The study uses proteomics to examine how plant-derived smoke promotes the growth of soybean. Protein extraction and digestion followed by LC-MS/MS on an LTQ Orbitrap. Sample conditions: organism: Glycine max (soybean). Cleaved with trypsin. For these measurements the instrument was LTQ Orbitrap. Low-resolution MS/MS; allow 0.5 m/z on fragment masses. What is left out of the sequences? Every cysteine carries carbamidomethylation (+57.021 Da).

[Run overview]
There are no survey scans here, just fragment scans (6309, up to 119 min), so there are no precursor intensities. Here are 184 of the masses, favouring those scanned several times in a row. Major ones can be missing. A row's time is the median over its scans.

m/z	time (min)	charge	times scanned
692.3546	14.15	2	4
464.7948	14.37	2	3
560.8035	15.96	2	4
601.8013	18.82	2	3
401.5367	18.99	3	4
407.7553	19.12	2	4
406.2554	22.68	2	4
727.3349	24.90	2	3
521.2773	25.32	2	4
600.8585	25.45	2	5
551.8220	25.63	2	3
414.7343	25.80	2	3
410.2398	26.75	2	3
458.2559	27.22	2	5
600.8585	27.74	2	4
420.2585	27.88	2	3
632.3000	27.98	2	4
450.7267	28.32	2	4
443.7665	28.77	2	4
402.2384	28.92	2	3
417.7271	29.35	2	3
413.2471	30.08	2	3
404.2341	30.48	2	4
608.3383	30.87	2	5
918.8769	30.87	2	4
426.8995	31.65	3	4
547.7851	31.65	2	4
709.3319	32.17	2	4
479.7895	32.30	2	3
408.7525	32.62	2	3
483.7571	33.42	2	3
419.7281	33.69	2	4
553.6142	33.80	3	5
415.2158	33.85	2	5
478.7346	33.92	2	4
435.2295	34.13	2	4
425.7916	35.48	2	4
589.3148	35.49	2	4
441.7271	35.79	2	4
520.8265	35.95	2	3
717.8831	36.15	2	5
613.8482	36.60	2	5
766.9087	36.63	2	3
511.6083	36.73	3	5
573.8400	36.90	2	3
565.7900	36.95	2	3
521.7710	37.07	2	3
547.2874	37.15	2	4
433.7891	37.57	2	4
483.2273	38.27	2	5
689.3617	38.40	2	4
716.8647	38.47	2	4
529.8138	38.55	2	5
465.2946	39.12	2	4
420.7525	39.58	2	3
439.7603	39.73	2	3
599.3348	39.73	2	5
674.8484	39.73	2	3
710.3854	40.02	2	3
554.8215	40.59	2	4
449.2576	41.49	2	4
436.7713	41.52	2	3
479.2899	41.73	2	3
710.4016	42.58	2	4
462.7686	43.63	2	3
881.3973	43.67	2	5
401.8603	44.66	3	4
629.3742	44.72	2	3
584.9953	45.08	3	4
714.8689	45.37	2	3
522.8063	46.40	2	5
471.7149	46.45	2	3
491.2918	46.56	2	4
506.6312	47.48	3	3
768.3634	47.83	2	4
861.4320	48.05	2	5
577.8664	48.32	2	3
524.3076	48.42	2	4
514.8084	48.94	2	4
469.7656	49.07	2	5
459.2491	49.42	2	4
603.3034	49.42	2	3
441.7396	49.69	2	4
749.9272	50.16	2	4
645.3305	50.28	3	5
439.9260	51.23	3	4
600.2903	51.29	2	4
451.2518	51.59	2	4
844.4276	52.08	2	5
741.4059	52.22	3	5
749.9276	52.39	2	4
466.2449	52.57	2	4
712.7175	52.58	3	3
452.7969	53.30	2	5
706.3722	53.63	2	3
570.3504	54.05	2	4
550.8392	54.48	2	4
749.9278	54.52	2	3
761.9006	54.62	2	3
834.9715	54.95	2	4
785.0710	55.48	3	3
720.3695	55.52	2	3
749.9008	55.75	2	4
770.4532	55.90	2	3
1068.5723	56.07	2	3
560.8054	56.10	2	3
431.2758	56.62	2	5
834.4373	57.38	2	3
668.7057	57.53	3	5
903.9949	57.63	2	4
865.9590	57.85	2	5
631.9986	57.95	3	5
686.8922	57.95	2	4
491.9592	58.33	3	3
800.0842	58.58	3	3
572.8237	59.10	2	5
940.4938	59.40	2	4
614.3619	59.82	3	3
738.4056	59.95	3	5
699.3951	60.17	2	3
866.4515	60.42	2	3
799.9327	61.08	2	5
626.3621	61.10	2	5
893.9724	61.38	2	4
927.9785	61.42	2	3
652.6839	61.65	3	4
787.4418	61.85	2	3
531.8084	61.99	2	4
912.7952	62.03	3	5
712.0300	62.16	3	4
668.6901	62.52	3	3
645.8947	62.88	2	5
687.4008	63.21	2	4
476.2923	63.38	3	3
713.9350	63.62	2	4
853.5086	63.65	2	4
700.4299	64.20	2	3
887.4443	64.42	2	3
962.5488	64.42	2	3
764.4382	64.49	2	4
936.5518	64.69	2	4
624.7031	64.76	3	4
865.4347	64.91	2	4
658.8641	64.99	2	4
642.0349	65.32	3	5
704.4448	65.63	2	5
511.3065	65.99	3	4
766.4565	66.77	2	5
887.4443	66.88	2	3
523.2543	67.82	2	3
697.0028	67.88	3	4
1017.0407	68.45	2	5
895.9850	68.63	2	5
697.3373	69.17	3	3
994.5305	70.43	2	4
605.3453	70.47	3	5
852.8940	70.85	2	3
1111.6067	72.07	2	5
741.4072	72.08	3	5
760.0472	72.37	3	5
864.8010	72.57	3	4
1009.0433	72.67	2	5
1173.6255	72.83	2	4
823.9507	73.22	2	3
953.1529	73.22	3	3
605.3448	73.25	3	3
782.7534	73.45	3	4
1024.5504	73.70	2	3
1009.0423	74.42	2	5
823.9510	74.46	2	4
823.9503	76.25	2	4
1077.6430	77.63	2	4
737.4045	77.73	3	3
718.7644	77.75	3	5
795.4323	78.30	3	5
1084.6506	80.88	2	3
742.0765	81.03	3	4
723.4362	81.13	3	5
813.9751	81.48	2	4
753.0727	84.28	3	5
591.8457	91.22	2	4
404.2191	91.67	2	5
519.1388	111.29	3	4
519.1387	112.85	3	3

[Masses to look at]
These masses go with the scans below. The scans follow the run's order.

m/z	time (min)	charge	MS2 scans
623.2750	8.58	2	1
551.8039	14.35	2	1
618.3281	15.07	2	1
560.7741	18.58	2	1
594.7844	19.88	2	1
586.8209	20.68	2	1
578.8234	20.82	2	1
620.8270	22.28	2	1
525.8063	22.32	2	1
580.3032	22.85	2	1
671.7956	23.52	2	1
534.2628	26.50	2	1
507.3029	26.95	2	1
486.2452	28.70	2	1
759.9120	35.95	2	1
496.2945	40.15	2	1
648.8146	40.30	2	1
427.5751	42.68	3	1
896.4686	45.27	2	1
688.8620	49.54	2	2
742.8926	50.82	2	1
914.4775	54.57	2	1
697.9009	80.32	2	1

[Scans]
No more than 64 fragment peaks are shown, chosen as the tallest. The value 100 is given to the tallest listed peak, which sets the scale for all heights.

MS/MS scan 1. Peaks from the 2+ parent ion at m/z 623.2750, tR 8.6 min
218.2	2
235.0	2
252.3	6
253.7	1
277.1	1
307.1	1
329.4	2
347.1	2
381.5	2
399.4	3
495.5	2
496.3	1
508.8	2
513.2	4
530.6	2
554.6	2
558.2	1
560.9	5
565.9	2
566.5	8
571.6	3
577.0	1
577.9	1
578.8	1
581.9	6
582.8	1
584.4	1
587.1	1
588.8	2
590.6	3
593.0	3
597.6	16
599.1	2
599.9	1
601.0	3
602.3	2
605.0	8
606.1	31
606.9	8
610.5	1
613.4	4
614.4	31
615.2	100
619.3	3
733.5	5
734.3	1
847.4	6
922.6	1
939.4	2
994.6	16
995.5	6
Likeliest peptide: NHFNNPNTCK
P(correct): 0.99
Assignments:
619.3,y5
733.5,y6
847.4,y7
994.6,y8
566.5,y9²⁺
252.3,b2
399.4,b3
513.2,b4
614.4,parent-H2O²⁺
615.2,parent-NH3²⁺
995.5,y8 M+1

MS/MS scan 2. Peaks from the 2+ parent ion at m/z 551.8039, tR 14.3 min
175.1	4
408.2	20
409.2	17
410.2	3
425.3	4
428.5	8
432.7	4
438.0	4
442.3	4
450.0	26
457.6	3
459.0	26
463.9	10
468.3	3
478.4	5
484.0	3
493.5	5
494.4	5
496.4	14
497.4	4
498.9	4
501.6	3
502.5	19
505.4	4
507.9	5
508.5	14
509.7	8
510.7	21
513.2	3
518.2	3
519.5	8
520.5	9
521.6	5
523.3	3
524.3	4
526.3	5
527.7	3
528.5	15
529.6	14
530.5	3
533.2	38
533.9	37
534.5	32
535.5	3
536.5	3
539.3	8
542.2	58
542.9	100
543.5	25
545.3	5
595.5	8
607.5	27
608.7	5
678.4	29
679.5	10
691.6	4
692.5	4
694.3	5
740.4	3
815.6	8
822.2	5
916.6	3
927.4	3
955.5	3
Likeliest peptide: VSTHAVVYAR
P(correct): 0.98
Assignments:
508.5,y4
607.5,y5
678.4,y6
815.6,y7
916.6,y8
459.0,y8²⁺
502.5,y9²⁺
425.3,b4
496.4,b5
595.5,b6
450.0,y8-H2O²⁺
478.4,b5-H2O
542.9,parent-H2O²⁺
497.4,b5 M+1
608.7,y5 M+1
679.5,y6 M+1

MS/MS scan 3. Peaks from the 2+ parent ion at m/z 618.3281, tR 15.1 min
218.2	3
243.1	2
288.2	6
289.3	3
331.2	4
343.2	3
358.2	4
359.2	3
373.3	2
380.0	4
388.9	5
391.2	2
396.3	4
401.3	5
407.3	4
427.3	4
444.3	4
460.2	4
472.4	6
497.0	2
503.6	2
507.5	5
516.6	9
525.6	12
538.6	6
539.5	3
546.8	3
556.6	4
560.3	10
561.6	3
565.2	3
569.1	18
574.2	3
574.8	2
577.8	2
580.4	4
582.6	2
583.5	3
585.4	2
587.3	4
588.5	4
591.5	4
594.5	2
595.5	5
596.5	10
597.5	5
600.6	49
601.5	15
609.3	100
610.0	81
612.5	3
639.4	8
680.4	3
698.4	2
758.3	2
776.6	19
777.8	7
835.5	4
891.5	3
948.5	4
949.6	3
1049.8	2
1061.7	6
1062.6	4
Likeliest peptide: VSGTDHTHILR
P(correct): 0.99
Assignments:
288.2,y2
401.3,y3
538.6,y4
639.4,y5
776.6,y6
891.5,y7
525.6,y9²⁺
569.1,y10²⁺
460.2,b5
698.4,b7
835.5,b8
948.5,b9
1061.7,b10
516.6,y9-H2O²⁺
680.4,b7-H2O
609.3,parent-H2O²⁺
539.5,y4 M+1
777.8,y6 M+1
949.6,b9 M+1
1062.6,b10 M+1

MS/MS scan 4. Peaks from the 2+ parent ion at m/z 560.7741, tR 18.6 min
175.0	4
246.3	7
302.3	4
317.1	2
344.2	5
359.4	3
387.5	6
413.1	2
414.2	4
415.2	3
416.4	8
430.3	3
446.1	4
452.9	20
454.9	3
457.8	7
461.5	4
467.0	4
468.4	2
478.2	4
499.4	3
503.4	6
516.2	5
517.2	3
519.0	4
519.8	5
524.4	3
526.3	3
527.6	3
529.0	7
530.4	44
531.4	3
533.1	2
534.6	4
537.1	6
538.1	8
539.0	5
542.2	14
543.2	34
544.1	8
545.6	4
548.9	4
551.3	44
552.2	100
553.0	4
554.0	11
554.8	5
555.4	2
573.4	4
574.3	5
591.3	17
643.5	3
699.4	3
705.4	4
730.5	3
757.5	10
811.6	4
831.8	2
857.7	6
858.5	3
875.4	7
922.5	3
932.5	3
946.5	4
Likeliest peptide: DTM(ox)NINGLAR
P(correct): 0.98
Assignments:
246.3,y2
359.4,y3
416.4,y4
530.4,y5
643.5,y6
757.5,y7
452.9,y8²⁺
478.2,b4
591.3,b5
705.4,b6
875.4,b8
946.5,b9
574.3,b5-NH3
552.2,parent-H2O²⁺
531.4,y5 M+1

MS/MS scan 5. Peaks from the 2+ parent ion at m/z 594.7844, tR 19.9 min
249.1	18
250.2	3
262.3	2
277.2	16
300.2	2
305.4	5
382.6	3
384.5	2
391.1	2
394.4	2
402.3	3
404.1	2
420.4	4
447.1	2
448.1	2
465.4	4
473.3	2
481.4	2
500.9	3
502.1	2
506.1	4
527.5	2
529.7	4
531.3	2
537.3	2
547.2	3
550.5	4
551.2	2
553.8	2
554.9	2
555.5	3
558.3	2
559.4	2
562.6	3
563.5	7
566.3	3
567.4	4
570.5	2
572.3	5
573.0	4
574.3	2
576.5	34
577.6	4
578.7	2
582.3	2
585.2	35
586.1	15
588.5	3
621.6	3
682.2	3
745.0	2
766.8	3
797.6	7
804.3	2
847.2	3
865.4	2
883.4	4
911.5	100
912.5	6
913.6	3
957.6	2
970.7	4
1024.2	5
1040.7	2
Likeliest peptide: YINDDYVSAK selected as M+1
P(correct): 0.99
Assignments:
305.4,y3
567.4,y5
911.5,y8
277.2,b2
883.4,b7
970.7,b8
865.4,b7-H2O
249.1,a2
585.2,parent-H2O²⁺
912.5,y8 M+1

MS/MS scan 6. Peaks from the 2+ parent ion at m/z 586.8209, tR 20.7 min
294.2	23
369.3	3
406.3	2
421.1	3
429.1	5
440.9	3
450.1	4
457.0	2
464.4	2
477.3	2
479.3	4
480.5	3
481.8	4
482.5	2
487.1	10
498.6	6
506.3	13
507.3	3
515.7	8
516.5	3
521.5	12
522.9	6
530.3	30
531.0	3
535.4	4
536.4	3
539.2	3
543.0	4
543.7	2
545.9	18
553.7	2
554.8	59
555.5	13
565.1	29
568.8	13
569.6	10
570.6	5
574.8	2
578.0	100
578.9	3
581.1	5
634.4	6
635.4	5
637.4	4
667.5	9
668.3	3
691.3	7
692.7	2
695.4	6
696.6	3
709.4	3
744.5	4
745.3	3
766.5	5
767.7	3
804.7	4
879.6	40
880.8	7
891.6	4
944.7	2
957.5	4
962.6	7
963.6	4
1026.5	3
Likeliest peptide: IPASLGKPDM(ox)K
P(correct): 0.99
Assignments:
294.2,y2
506.3,y4
634.4,y5
891.6,y8
962.6,y9
530.3,y10²⁺
369.3,b4
667.5,b7
879.6,b9
1026.5,b10
464.4,b5-H2O
521.5,y10-H2O²⁺ or b6-H2O
578.0,parent-H2O²⁺
507.3,y4 M+1
880.8,b9 M+1
963.6,y9 M+1

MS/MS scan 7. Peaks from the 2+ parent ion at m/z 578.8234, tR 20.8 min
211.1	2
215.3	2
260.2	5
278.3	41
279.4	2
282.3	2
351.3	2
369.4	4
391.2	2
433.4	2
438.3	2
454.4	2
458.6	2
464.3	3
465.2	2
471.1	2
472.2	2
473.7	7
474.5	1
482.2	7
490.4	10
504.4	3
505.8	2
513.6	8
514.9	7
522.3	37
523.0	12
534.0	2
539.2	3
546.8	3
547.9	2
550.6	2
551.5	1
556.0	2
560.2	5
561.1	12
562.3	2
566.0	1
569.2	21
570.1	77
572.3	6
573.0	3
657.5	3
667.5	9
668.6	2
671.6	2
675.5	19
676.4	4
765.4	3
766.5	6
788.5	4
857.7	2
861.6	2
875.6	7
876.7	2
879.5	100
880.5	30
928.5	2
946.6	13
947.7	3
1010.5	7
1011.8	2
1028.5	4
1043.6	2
Compared with scan 6, the neutral mass is about 16.00 Da lighter. The peaks in common include scan 6's b4, b7 and b9. Shifted by that mass: scan 6's b10 to 1010.5, y2 to 278.3, y4 to 490.4, y8 to 875.6, y9 to 946.6.
Likeliest peptide: IPASLGKPDMK
P(correct): 0.99
Assignments:
278.3,y2
490.4,y4
675.5,y6
788.5,y7
875.6,y8
946.6,y9
522.3,y10²⁺
211.1,b2
369.4,b4
482.2,b5
667.5,b7
879.5,b9
1010.5,b10
260.2,y2-H2O
657.5,y6-H2O
513.6,y10-H2O²⁺
464.3,b5-H2O
861.6,b9-H2O
570.1,parent-H2O²⁺
668.6,b7 M+1
676.4,y6 M+1
876.7,y8 M+1
880.5,b9 M+1
947.7,y9 M+1

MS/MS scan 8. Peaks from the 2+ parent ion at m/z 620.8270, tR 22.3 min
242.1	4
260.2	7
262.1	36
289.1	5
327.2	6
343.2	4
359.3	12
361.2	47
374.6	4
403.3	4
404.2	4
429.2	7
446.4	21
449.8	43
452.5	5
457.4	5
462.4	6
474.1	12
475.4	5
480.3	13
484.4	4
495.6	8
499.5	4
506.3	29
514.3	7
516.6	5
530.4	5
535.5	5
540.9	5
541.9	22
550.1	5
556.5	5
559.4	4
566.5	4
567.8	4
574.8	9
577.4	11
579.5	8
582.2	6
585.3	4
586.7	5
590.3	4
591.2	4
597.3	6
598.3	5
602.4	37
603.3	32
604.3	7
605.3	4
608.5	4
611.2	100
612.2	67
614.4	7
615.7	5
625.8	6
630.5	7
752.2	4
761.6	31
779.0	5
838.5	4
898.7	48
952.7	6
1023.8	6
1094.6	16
Likeliest peptide: SAALHMNINAAK
P(correct): 0.99
Assignments:
403.3,y4
516.6,y5
630.5,y6
761.6,y7
898.7,y8
449.8,y8²⁺
506.3,y9²⁺
541.9,y10²⁺
577.4,y11²⁺
343.2,b4
480.3,b5
838.5,b8
952.7,b9
1023.8,b10
1094.6,b11
462.4,b5-H2O
452.5,a5

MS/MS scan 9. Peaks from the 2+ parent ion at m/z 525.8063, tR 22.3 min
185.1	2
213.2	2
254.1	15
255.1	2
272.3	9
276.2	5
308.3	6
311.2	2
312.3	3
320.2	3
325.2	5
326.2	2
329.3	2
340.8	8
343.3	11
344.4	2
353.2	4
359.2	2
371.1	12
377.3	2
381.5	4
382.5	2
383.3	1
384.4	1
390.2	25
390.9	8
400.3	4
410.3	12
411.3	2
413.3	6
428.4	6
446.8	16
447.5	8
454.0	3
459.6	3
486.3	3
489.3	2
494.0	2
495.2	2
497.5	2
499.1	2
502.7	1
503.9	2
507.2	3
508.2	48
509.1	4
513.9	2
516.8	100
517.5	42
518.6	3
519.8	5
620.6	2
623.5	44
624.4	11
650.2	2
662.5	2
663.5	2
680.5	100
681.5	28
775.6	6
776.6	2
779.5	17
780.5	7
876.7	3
Likeliest peptide: GTLVGPLHTR
P(correct): 0.99
Assignments:
276.2,y2
413.3,y3
623.5,y5
312.3,y5²⁺
680.5,y6
340.8,y6²⁺
779.5,y7
390.2,y7²⁺
446.8,y8²⁺
272.3,b3
371.1,b4
428.4,b5
775.6,b8
876.7,b9
662.5,y6-H2O
254.1,b3-H2O
353.2,b4-H2O
410.3,b5-H2O
620.6,b7-H2O
343.3,a4
400.3,a5
516.8,parent-H2O²⁺
411.3,b5-H2O M+1
624.4,y5 M+1
681.5,y6 M+1
776.6,b8 M+1
780.5,y7 M+1

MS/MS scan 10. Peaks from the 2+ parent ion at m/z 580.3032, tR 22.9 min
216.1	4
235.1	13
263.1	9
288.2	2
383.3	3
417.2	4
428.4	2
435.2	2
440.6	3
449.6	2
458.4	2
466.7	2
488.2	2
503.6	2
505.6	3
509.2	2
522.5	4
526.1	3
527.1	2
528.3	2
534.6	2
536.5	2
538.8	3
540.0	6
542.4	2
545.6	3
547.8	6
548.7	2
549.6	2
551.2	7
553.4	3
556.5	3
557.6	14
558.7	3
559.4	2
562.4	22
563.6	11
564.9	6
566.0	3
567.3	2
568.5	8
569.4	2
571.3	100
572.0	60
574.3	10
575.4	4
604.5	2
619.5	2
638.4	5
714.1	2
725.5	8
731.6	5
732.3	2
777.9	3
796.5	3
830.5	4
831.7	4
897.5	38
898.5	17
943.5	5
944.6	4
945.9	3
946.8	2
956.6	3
Likeliest peptide: YVTASSAYLGK
P(correct): 0.99
Assignments:
638.4,y6
725.5,y7
796.5,y8
897.5,y9
263.1,b2
435.2,b4
522.5,b5
956.6,b9
417.2,b4-H2O
235.1,a2
571.3,parent-H2O²⁺
898.5,y9 M+1

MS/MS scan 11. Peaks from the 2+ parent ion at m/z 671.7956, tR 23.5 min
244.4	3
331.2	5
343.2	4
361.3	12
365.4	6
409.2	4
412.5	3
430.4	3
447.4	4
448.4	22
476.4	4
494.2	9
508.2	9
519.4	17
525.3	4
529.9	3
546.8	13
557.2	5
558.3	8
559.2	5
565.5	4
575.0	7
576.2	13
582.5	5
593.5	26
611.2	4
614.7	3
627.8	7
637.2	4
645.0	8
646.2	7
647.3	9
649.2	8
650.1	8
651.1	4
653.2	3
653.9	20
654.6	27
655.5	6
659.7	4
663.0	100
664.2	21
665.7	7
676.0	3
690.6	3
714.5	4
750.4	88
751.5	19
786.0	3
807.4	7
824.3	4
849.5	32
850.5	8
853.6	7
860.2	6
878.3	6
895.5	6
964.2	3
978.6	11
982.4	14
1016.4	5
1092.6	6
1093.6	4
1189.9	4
Likeliest peptide: YSNEVACASWR
P(correct): 0.99
Assignments:
361.3,y2
448.4,y3
519.4,y4
750.4,y6
849.5,y7
978.6,y8
1092.6,y9
546.8,y9²⁺
365.4,b3
494.2,b4
593.5,b5
824.3,b7
895.5,b8
982.4,b9
343.2,y2-H2O
430.4,y3-H2O
476.4,b4-H2O
576.2,b5-NH3
647.3,b6-NH3
807.4,b7-NH3
878.3,b8-NH3
663.0,parent-H2O²⁺
751.5,y6 M+1
850.5,y7 M+1
1093.6,y9 M+1

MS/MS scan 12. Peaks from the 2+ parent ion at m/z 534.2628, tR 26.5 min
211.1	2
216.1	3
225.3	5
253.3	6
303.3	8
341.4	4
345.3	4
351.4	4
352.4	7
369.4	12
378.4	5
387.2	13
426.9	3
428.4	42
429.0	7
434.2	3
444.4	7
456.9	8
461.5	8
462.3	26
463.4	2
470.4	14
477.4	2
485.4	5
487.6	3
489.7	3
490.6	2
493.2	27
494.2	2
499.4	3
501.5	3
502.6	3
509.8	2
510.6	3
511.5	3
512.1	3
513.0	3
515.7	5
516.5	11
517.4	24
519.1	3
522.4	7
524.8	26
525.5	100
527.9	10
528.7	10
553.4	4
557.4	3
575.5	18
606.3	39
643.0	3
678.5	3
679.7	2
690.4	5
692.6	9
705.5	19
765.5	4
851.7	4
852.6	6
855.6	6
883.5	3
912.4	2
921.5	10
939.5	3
Likeliest peptide: GASFVIDCAK
P(correct): 0.99
Assignments:
378.4,y3
493.2,y4
606.3,y5
705.5,y6
852.6,y7
939.5,y8
470.4,y8²⁺
216.1,b3
462.3,b5
575.5,b6
690.4,b7
921.5,b9
345.3,b4-H2O
444.4,b5-H2O
557.4,b6-H2O
525.5,parent-H2O²⁺
463.4,b5 M+1
494.2,y4 M+1

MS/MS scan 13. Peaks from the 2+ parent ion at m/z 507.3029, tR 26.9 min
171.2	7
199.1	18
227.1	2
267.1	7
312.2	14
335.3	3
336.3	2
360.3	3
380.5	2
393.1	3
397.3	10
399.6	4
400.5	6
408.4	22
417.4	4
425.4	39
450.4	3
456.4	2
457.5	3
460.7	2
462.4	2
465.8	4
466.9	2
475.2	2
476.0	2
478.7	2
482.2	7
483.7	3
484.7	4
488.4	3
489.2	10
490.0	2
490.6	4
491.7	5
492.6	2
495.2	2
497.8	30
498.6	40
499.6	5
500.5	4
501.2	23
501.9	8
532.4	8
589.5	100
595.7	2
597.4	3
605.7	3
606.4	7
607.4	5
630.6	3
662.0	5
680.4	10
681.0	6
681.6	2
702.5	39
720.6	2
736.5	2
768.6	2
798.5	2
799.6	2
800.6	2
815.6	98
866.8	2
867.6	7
Likeliest peptide: VVILGDGNVK
P(correct): 0.99
Assignments:
360.3,y3
417.4,y4
532.4,y5
589.5,y6
702.5,y7
815.6,y8
199.1,b2
312.2,b3
425.4,b4
597.4,b6
768.6,b8
867.6,b9
798.5,y8-NH3
171.2,a2
397.3,a4
408.4,y8²⁺ or b4-NH3
498.6,parent-H2O²⁺

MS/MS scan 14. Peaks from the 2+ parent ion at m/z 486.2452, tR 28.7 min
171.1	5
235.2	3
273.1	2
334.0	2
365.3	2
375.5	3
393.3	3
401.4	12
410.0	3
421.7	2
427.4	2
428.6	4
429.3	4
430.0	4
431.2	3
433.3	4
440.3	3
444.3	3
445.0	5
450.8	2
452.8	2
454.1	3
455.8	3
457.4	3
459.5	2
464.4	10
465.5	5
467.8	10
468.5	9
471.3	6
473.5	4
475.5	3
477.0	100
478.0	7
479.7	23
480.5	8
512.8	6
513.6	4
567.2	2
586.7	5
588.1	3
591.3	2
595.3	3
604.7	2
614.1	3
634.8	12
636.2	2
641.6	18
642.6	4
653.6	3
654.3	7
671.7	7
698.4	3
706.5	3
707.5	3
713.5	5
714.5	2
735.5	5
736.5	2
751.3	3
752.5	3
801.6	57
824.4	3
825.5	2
Likeliest peptide: AVFSSDAFK
P(correct): 0.99
Assignments:
365.3,y3
654.3,y6
801.6,y7
401.4,y7²⁺
171.1,b2
464.4,a5
477.0,parent-H2O²⁺

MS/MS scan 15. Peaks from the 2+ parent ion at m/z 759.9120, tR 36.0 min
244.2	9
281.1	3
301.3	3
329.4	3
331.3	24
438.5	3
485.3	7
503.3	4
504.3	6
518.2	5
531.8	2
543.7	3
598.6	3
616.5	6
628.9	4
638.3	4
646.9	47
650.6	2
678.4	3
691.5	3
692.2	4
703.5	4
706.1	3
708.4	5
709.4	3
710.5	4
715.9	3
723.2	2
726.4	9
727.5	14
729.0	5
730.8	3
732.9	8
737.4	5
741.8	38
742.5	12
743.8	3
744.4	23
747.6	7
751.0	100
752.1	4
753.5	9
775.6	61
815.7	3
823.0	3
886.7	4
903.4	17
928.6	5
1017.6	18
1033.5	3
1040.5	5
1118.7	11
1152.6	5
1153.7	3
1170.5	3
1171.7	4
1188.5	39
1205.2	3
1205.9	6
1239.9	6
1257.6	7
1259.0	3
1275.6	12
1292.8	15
Likeliest peptide: LLSSTNQPSFLSPK
P(correct): 0.99
Assignments:
244.2,y2
331.3,y3
678.4,y6
775.6,y7
903.4,y8
1017.6,y9
1118.7,y10
1205.9,y11
1292.8,y12
646.9,y12²⁺
703.5,y13²⁺
616.5,b6
744.4,b7
928.6,b9
1188.5,b11
726.4,b7-H2O
727.5,b7-NH3
1171.7,b11-NH3
1257.6,b12-H2O
1275.6,b12 or y12-NH3
751.0,parent-H2O²⁺

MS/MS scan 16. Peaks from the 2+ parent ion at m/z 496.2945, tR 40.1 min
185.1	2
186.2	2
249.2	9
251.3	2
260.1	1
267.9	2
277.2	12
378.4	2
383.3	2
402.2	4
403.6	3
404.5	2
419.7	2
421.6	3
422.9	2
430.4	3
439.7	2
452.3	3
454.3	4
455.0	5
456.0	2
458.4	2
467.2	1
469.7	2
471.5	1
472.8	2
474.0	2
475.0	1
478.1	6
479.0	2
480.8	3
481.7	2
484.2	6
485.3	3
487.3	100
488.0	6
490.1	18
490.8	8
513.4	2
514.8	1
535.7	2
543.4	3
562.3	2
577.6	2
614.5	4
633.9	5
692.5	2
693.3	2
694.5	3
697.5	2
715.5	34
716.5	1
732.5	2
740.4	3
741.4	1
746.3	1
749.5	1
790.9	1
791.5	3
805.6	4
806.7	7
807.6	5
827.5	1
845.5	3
Likeliest peptide: FETAIGILK
P(correct): 0.99
Assignments:
430.4,y4
543.4,y5
614.5,y6
715.5,y7
277.2,b2
378.4,b3
732.5,b7
845.5,b8
249.2,a2
487.3,parent-H2O²⁺
716.5,y7 M+1

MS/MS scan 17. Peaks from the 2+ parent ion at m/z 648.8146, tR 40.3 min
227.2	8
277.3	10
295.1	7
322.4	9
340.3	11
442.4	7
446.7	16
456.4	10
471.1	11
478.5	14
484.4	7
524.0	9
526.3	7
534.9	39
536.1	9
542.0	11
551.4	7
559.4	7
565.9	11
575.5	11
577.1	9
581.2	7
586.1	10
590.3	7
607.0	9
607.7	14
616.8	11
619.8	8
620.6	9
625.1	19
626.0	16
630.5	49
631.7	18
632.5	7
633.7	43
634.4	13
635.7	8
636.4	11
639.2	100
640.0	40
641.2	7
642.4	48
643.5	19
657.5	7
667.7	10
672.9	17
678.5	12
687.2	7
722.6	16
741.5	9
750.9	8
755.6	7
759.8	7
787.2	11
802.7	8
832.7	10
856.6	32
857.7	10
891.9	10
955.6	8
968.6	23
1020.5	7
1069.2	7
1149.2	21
Likeliest peptide: no reliable match

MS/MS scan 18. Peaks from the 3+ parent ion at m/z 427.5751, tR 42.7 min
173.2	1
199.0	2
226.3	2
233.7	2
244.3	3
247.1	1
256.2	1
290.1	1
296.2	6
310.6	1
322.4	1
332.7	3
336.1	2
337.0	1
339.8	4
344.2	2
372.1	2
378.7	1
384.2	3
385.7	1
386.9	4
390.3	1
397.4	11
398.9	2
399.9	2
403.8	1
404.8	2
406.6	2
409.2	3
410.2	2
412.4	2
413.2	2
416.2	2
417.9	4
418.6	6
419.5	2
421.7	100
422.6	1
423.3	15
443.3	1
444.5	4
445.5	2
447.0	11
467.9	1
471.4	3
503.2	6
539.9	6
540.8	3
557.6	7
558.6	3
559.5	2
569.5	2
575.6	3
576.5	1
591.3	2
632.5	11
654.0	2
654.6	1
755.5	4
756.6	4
Likeliest peptide: QFIVDVLHPGR
P(correct): 0.99
Assignments:
339.8,y6²⁺
397.4,y7²⁺
447.0,y8²⁺
421.7,parent-H2O³⁺

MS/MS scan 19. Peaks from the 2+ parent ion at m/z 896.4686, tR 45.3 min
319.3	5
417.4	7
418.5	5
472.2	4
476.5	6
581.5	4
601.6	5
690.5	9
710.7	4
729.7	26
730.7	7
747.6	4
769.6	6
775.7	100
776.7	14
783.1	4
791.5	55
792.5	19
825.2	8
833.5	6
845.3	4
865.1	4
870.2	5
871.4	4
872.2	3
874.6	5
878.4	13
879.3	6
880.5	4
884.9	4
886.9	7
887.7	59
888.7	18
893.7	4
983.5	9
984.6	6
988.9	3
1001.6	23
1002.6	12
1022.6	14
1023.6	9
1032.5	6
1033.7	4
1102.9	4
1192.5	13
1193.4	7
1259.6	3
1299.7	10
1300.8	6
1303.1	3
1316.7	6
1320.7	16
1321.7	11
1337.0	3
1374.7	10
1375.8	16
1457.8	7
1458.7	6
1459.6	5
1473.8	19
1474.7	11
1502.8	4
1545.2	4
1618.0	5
Likeliest peptide: SGIDVQCQIPLYVATK
P(correct): 0.99
Assignments:
319.3,y3
581.5,y5
791.5,y7
1192.5,y10
1320.7,y11
710.7,y12²⁺
472.2,b5
1001.6,b9
1374.7,b12
1473.8,b13
983.5,b9-H2O
1618.0,a15
887.7,parent-H2O²⁺
792.5,y7 M+1
1002.6,b9 M+1
1193.4,y10 M+1
1321.7,y11 M+1
1474.7,b13 M+1

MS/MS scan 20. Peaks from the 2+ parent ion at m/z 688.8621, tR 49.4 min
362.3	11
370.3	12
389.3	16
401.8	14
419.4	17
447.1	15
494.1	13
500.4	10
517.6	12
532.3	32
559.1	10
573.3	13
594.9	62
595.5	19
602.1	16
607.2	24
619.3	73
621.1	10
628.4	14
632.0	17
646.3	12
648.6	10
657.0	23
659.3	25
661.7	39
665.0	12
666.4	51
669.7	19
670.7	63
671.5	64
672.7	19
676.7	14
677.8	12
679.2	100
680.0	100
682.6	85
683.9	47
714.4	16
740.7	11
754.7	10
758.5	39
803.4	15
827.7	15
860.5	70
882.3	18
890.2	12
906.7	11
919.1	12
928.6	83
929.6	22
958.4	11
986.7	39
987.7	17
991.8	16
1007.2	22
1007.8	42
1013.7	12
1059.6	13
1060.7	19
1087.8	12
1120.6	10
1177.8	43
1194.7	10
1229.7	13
Likeliest peptide: AQGLFGLASLEDR
P(correct): 0.99
Assignments:
419.4,y3
532.3,y4
619.3,y5
803.4,y7
860.5,y8
1007.8,y9
1120.6,y10
1177.8,y11
370.3,b4
758.5,b8
1087.8,b11
500.4,b5-NH3
1059.6,a11
680.0,parent-H2O²⁺

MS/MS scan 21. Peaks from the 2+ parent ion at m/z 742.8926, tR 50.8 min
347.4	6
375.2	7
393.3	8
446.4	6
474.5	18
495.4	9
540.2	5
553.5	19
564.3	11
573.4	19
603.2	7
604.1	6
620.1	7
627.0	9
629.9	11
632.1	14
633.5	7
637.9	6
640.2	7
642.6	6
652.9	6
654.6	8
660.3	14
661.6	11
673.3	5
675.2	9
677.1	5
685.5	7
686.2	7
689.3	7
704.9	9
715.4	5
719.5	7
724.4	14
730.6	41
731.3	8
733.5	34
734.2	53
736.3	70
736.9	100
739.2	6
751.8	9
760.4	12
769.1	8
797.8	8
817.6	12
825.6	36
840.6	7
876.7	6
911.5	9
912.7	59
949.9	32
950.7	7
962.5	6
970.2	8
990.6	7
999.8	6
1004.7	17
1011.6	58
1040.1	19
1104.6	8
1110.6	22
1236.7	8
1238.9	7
Likeliest peptide: FVGAVVSPFASFEK
P(correct): 0.90
Assignments:
825.6,y7
912.7,y8
1011.6,y9
1110.6,y10
620.1,y12²⁺
375.2,b4
474.5,b5
573.4,b6
660.3,b7
564.3,y5-NH3
642.6,b7-H2O
347.4,a4
446.4,a5
734.2,parent-H2O²⁺

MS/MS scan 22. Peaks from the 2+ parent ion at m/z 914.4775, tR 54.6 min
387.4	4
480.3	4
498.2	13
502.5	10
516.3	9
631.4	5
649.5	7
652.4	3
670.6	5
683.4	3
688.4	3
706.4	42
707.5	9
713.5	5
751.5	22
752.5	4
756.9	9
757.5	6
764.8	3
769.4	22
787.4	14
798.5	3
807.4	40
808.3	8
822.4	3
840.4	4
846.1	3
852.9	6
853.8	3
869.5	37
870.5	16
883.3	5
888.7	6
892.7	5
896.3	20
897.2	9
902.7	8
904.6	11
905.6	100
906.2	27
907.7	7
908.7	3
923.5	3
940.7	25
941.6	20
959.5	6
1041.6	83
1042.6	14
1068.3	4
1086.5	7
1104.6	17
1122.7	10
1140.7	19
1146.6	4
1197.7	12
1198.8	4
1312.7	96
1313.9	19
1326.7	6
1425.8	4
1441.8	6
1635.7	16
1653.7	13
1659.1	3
Likeliest peptide: TLTSLN(deam)GVTAYGFDLVR
P(correct): 0.99
Assignments:
387.4,y3
502.5,y4
649.5,y5
706.4,y6
869.5,y7
940.7,y8
1041.6,y9
1140.7,y10
1197.7,y11
1312.7,y12
1425.8,y13
713.5,y13²⁺
756.9,y14²⁺
807.4,y15²⁺
516.3,b5
787.4,b8
959.5,b10
1122.7,b11
1326.7,b13
1441.8,b14
923.5,y8-NH3
798.5,y15-H2O²⁺
498.2,b5-H2O
769.4,b8-H2O
1104.6,b11-H2O
905.6,parent-H2O²⁺
707.5,y6 M+1
1042.6,y9 M+1
1198.8,y11 M+1

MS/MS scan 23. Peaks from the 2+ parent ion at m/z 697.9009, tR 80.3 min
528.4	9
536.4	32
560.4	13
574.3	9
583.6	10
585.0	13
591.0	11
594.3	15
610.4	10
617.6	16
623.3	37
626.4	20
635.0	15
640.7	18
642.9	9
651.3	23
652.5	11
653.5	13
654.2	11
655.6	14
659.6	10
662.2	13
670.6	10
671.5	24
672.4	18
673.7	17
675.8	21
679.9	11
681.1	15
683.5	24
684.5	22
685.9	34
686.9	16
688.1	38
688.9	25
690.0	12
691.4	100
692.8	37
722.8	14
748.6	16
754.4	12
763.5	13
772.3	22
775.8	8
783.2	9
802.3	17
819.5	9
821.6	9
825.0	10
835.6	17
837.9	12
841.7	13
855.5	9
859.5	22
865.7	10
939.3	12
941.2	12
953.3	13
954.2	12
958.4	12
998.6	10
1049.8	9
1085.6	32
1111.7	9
Likeliest peptide: TIMDVLVSLIYK
P(correct): 0.50
Other candidates: TLMDVLVSLIYK, 0.50
Assignments under the best match:
536.4,y4
623.3,y5
835.6,y7
591.0,y10²⁺
560.4,b5
859.5,b8
1085.6,b10
754.4,b7-H2O

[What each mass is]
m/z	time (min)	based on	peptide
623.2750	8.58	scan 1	NHFNNPNTCK
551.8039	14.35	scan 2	VSTHAVVYAR
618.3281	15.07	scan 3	VSGTDHTHILR
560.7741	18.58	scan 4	DTM(ox)NINGLAR
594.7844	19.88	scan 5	YINDDYVSAK selected as M+1
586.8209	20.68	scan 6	IPASLGKPDM(ox)K
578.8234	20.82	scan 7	IPASLGKPDMK
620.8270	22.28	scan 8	SAALHMNINAAK
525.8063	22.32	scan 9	GTLVGPLHTR
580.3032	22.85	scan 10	YVTASSAYLGK
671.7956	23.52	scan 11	YSNEVACASWR
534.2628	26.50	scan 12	GASFVIDCAK
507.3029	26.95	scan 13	VVILGDGNVK
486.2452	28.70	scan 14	AVFSSDAFK
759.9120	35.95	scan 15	LLSSTNQPSFLSPK
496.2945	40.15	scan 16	FETAIGILK
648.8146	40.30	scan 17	no label
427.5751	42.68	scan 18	QFIVDVLHPGR
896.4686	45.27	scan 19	SGIDVQCQIPLYVATK
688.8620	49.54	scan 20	AQGLFGLASLEDR
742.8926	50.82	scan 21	FVGAVVSPFASFEK
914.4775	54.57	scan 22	TLTSLN(deam)GVTAYGFDLVR
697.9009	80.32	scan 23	TIMDVLVSLIYK (I or L uncertain)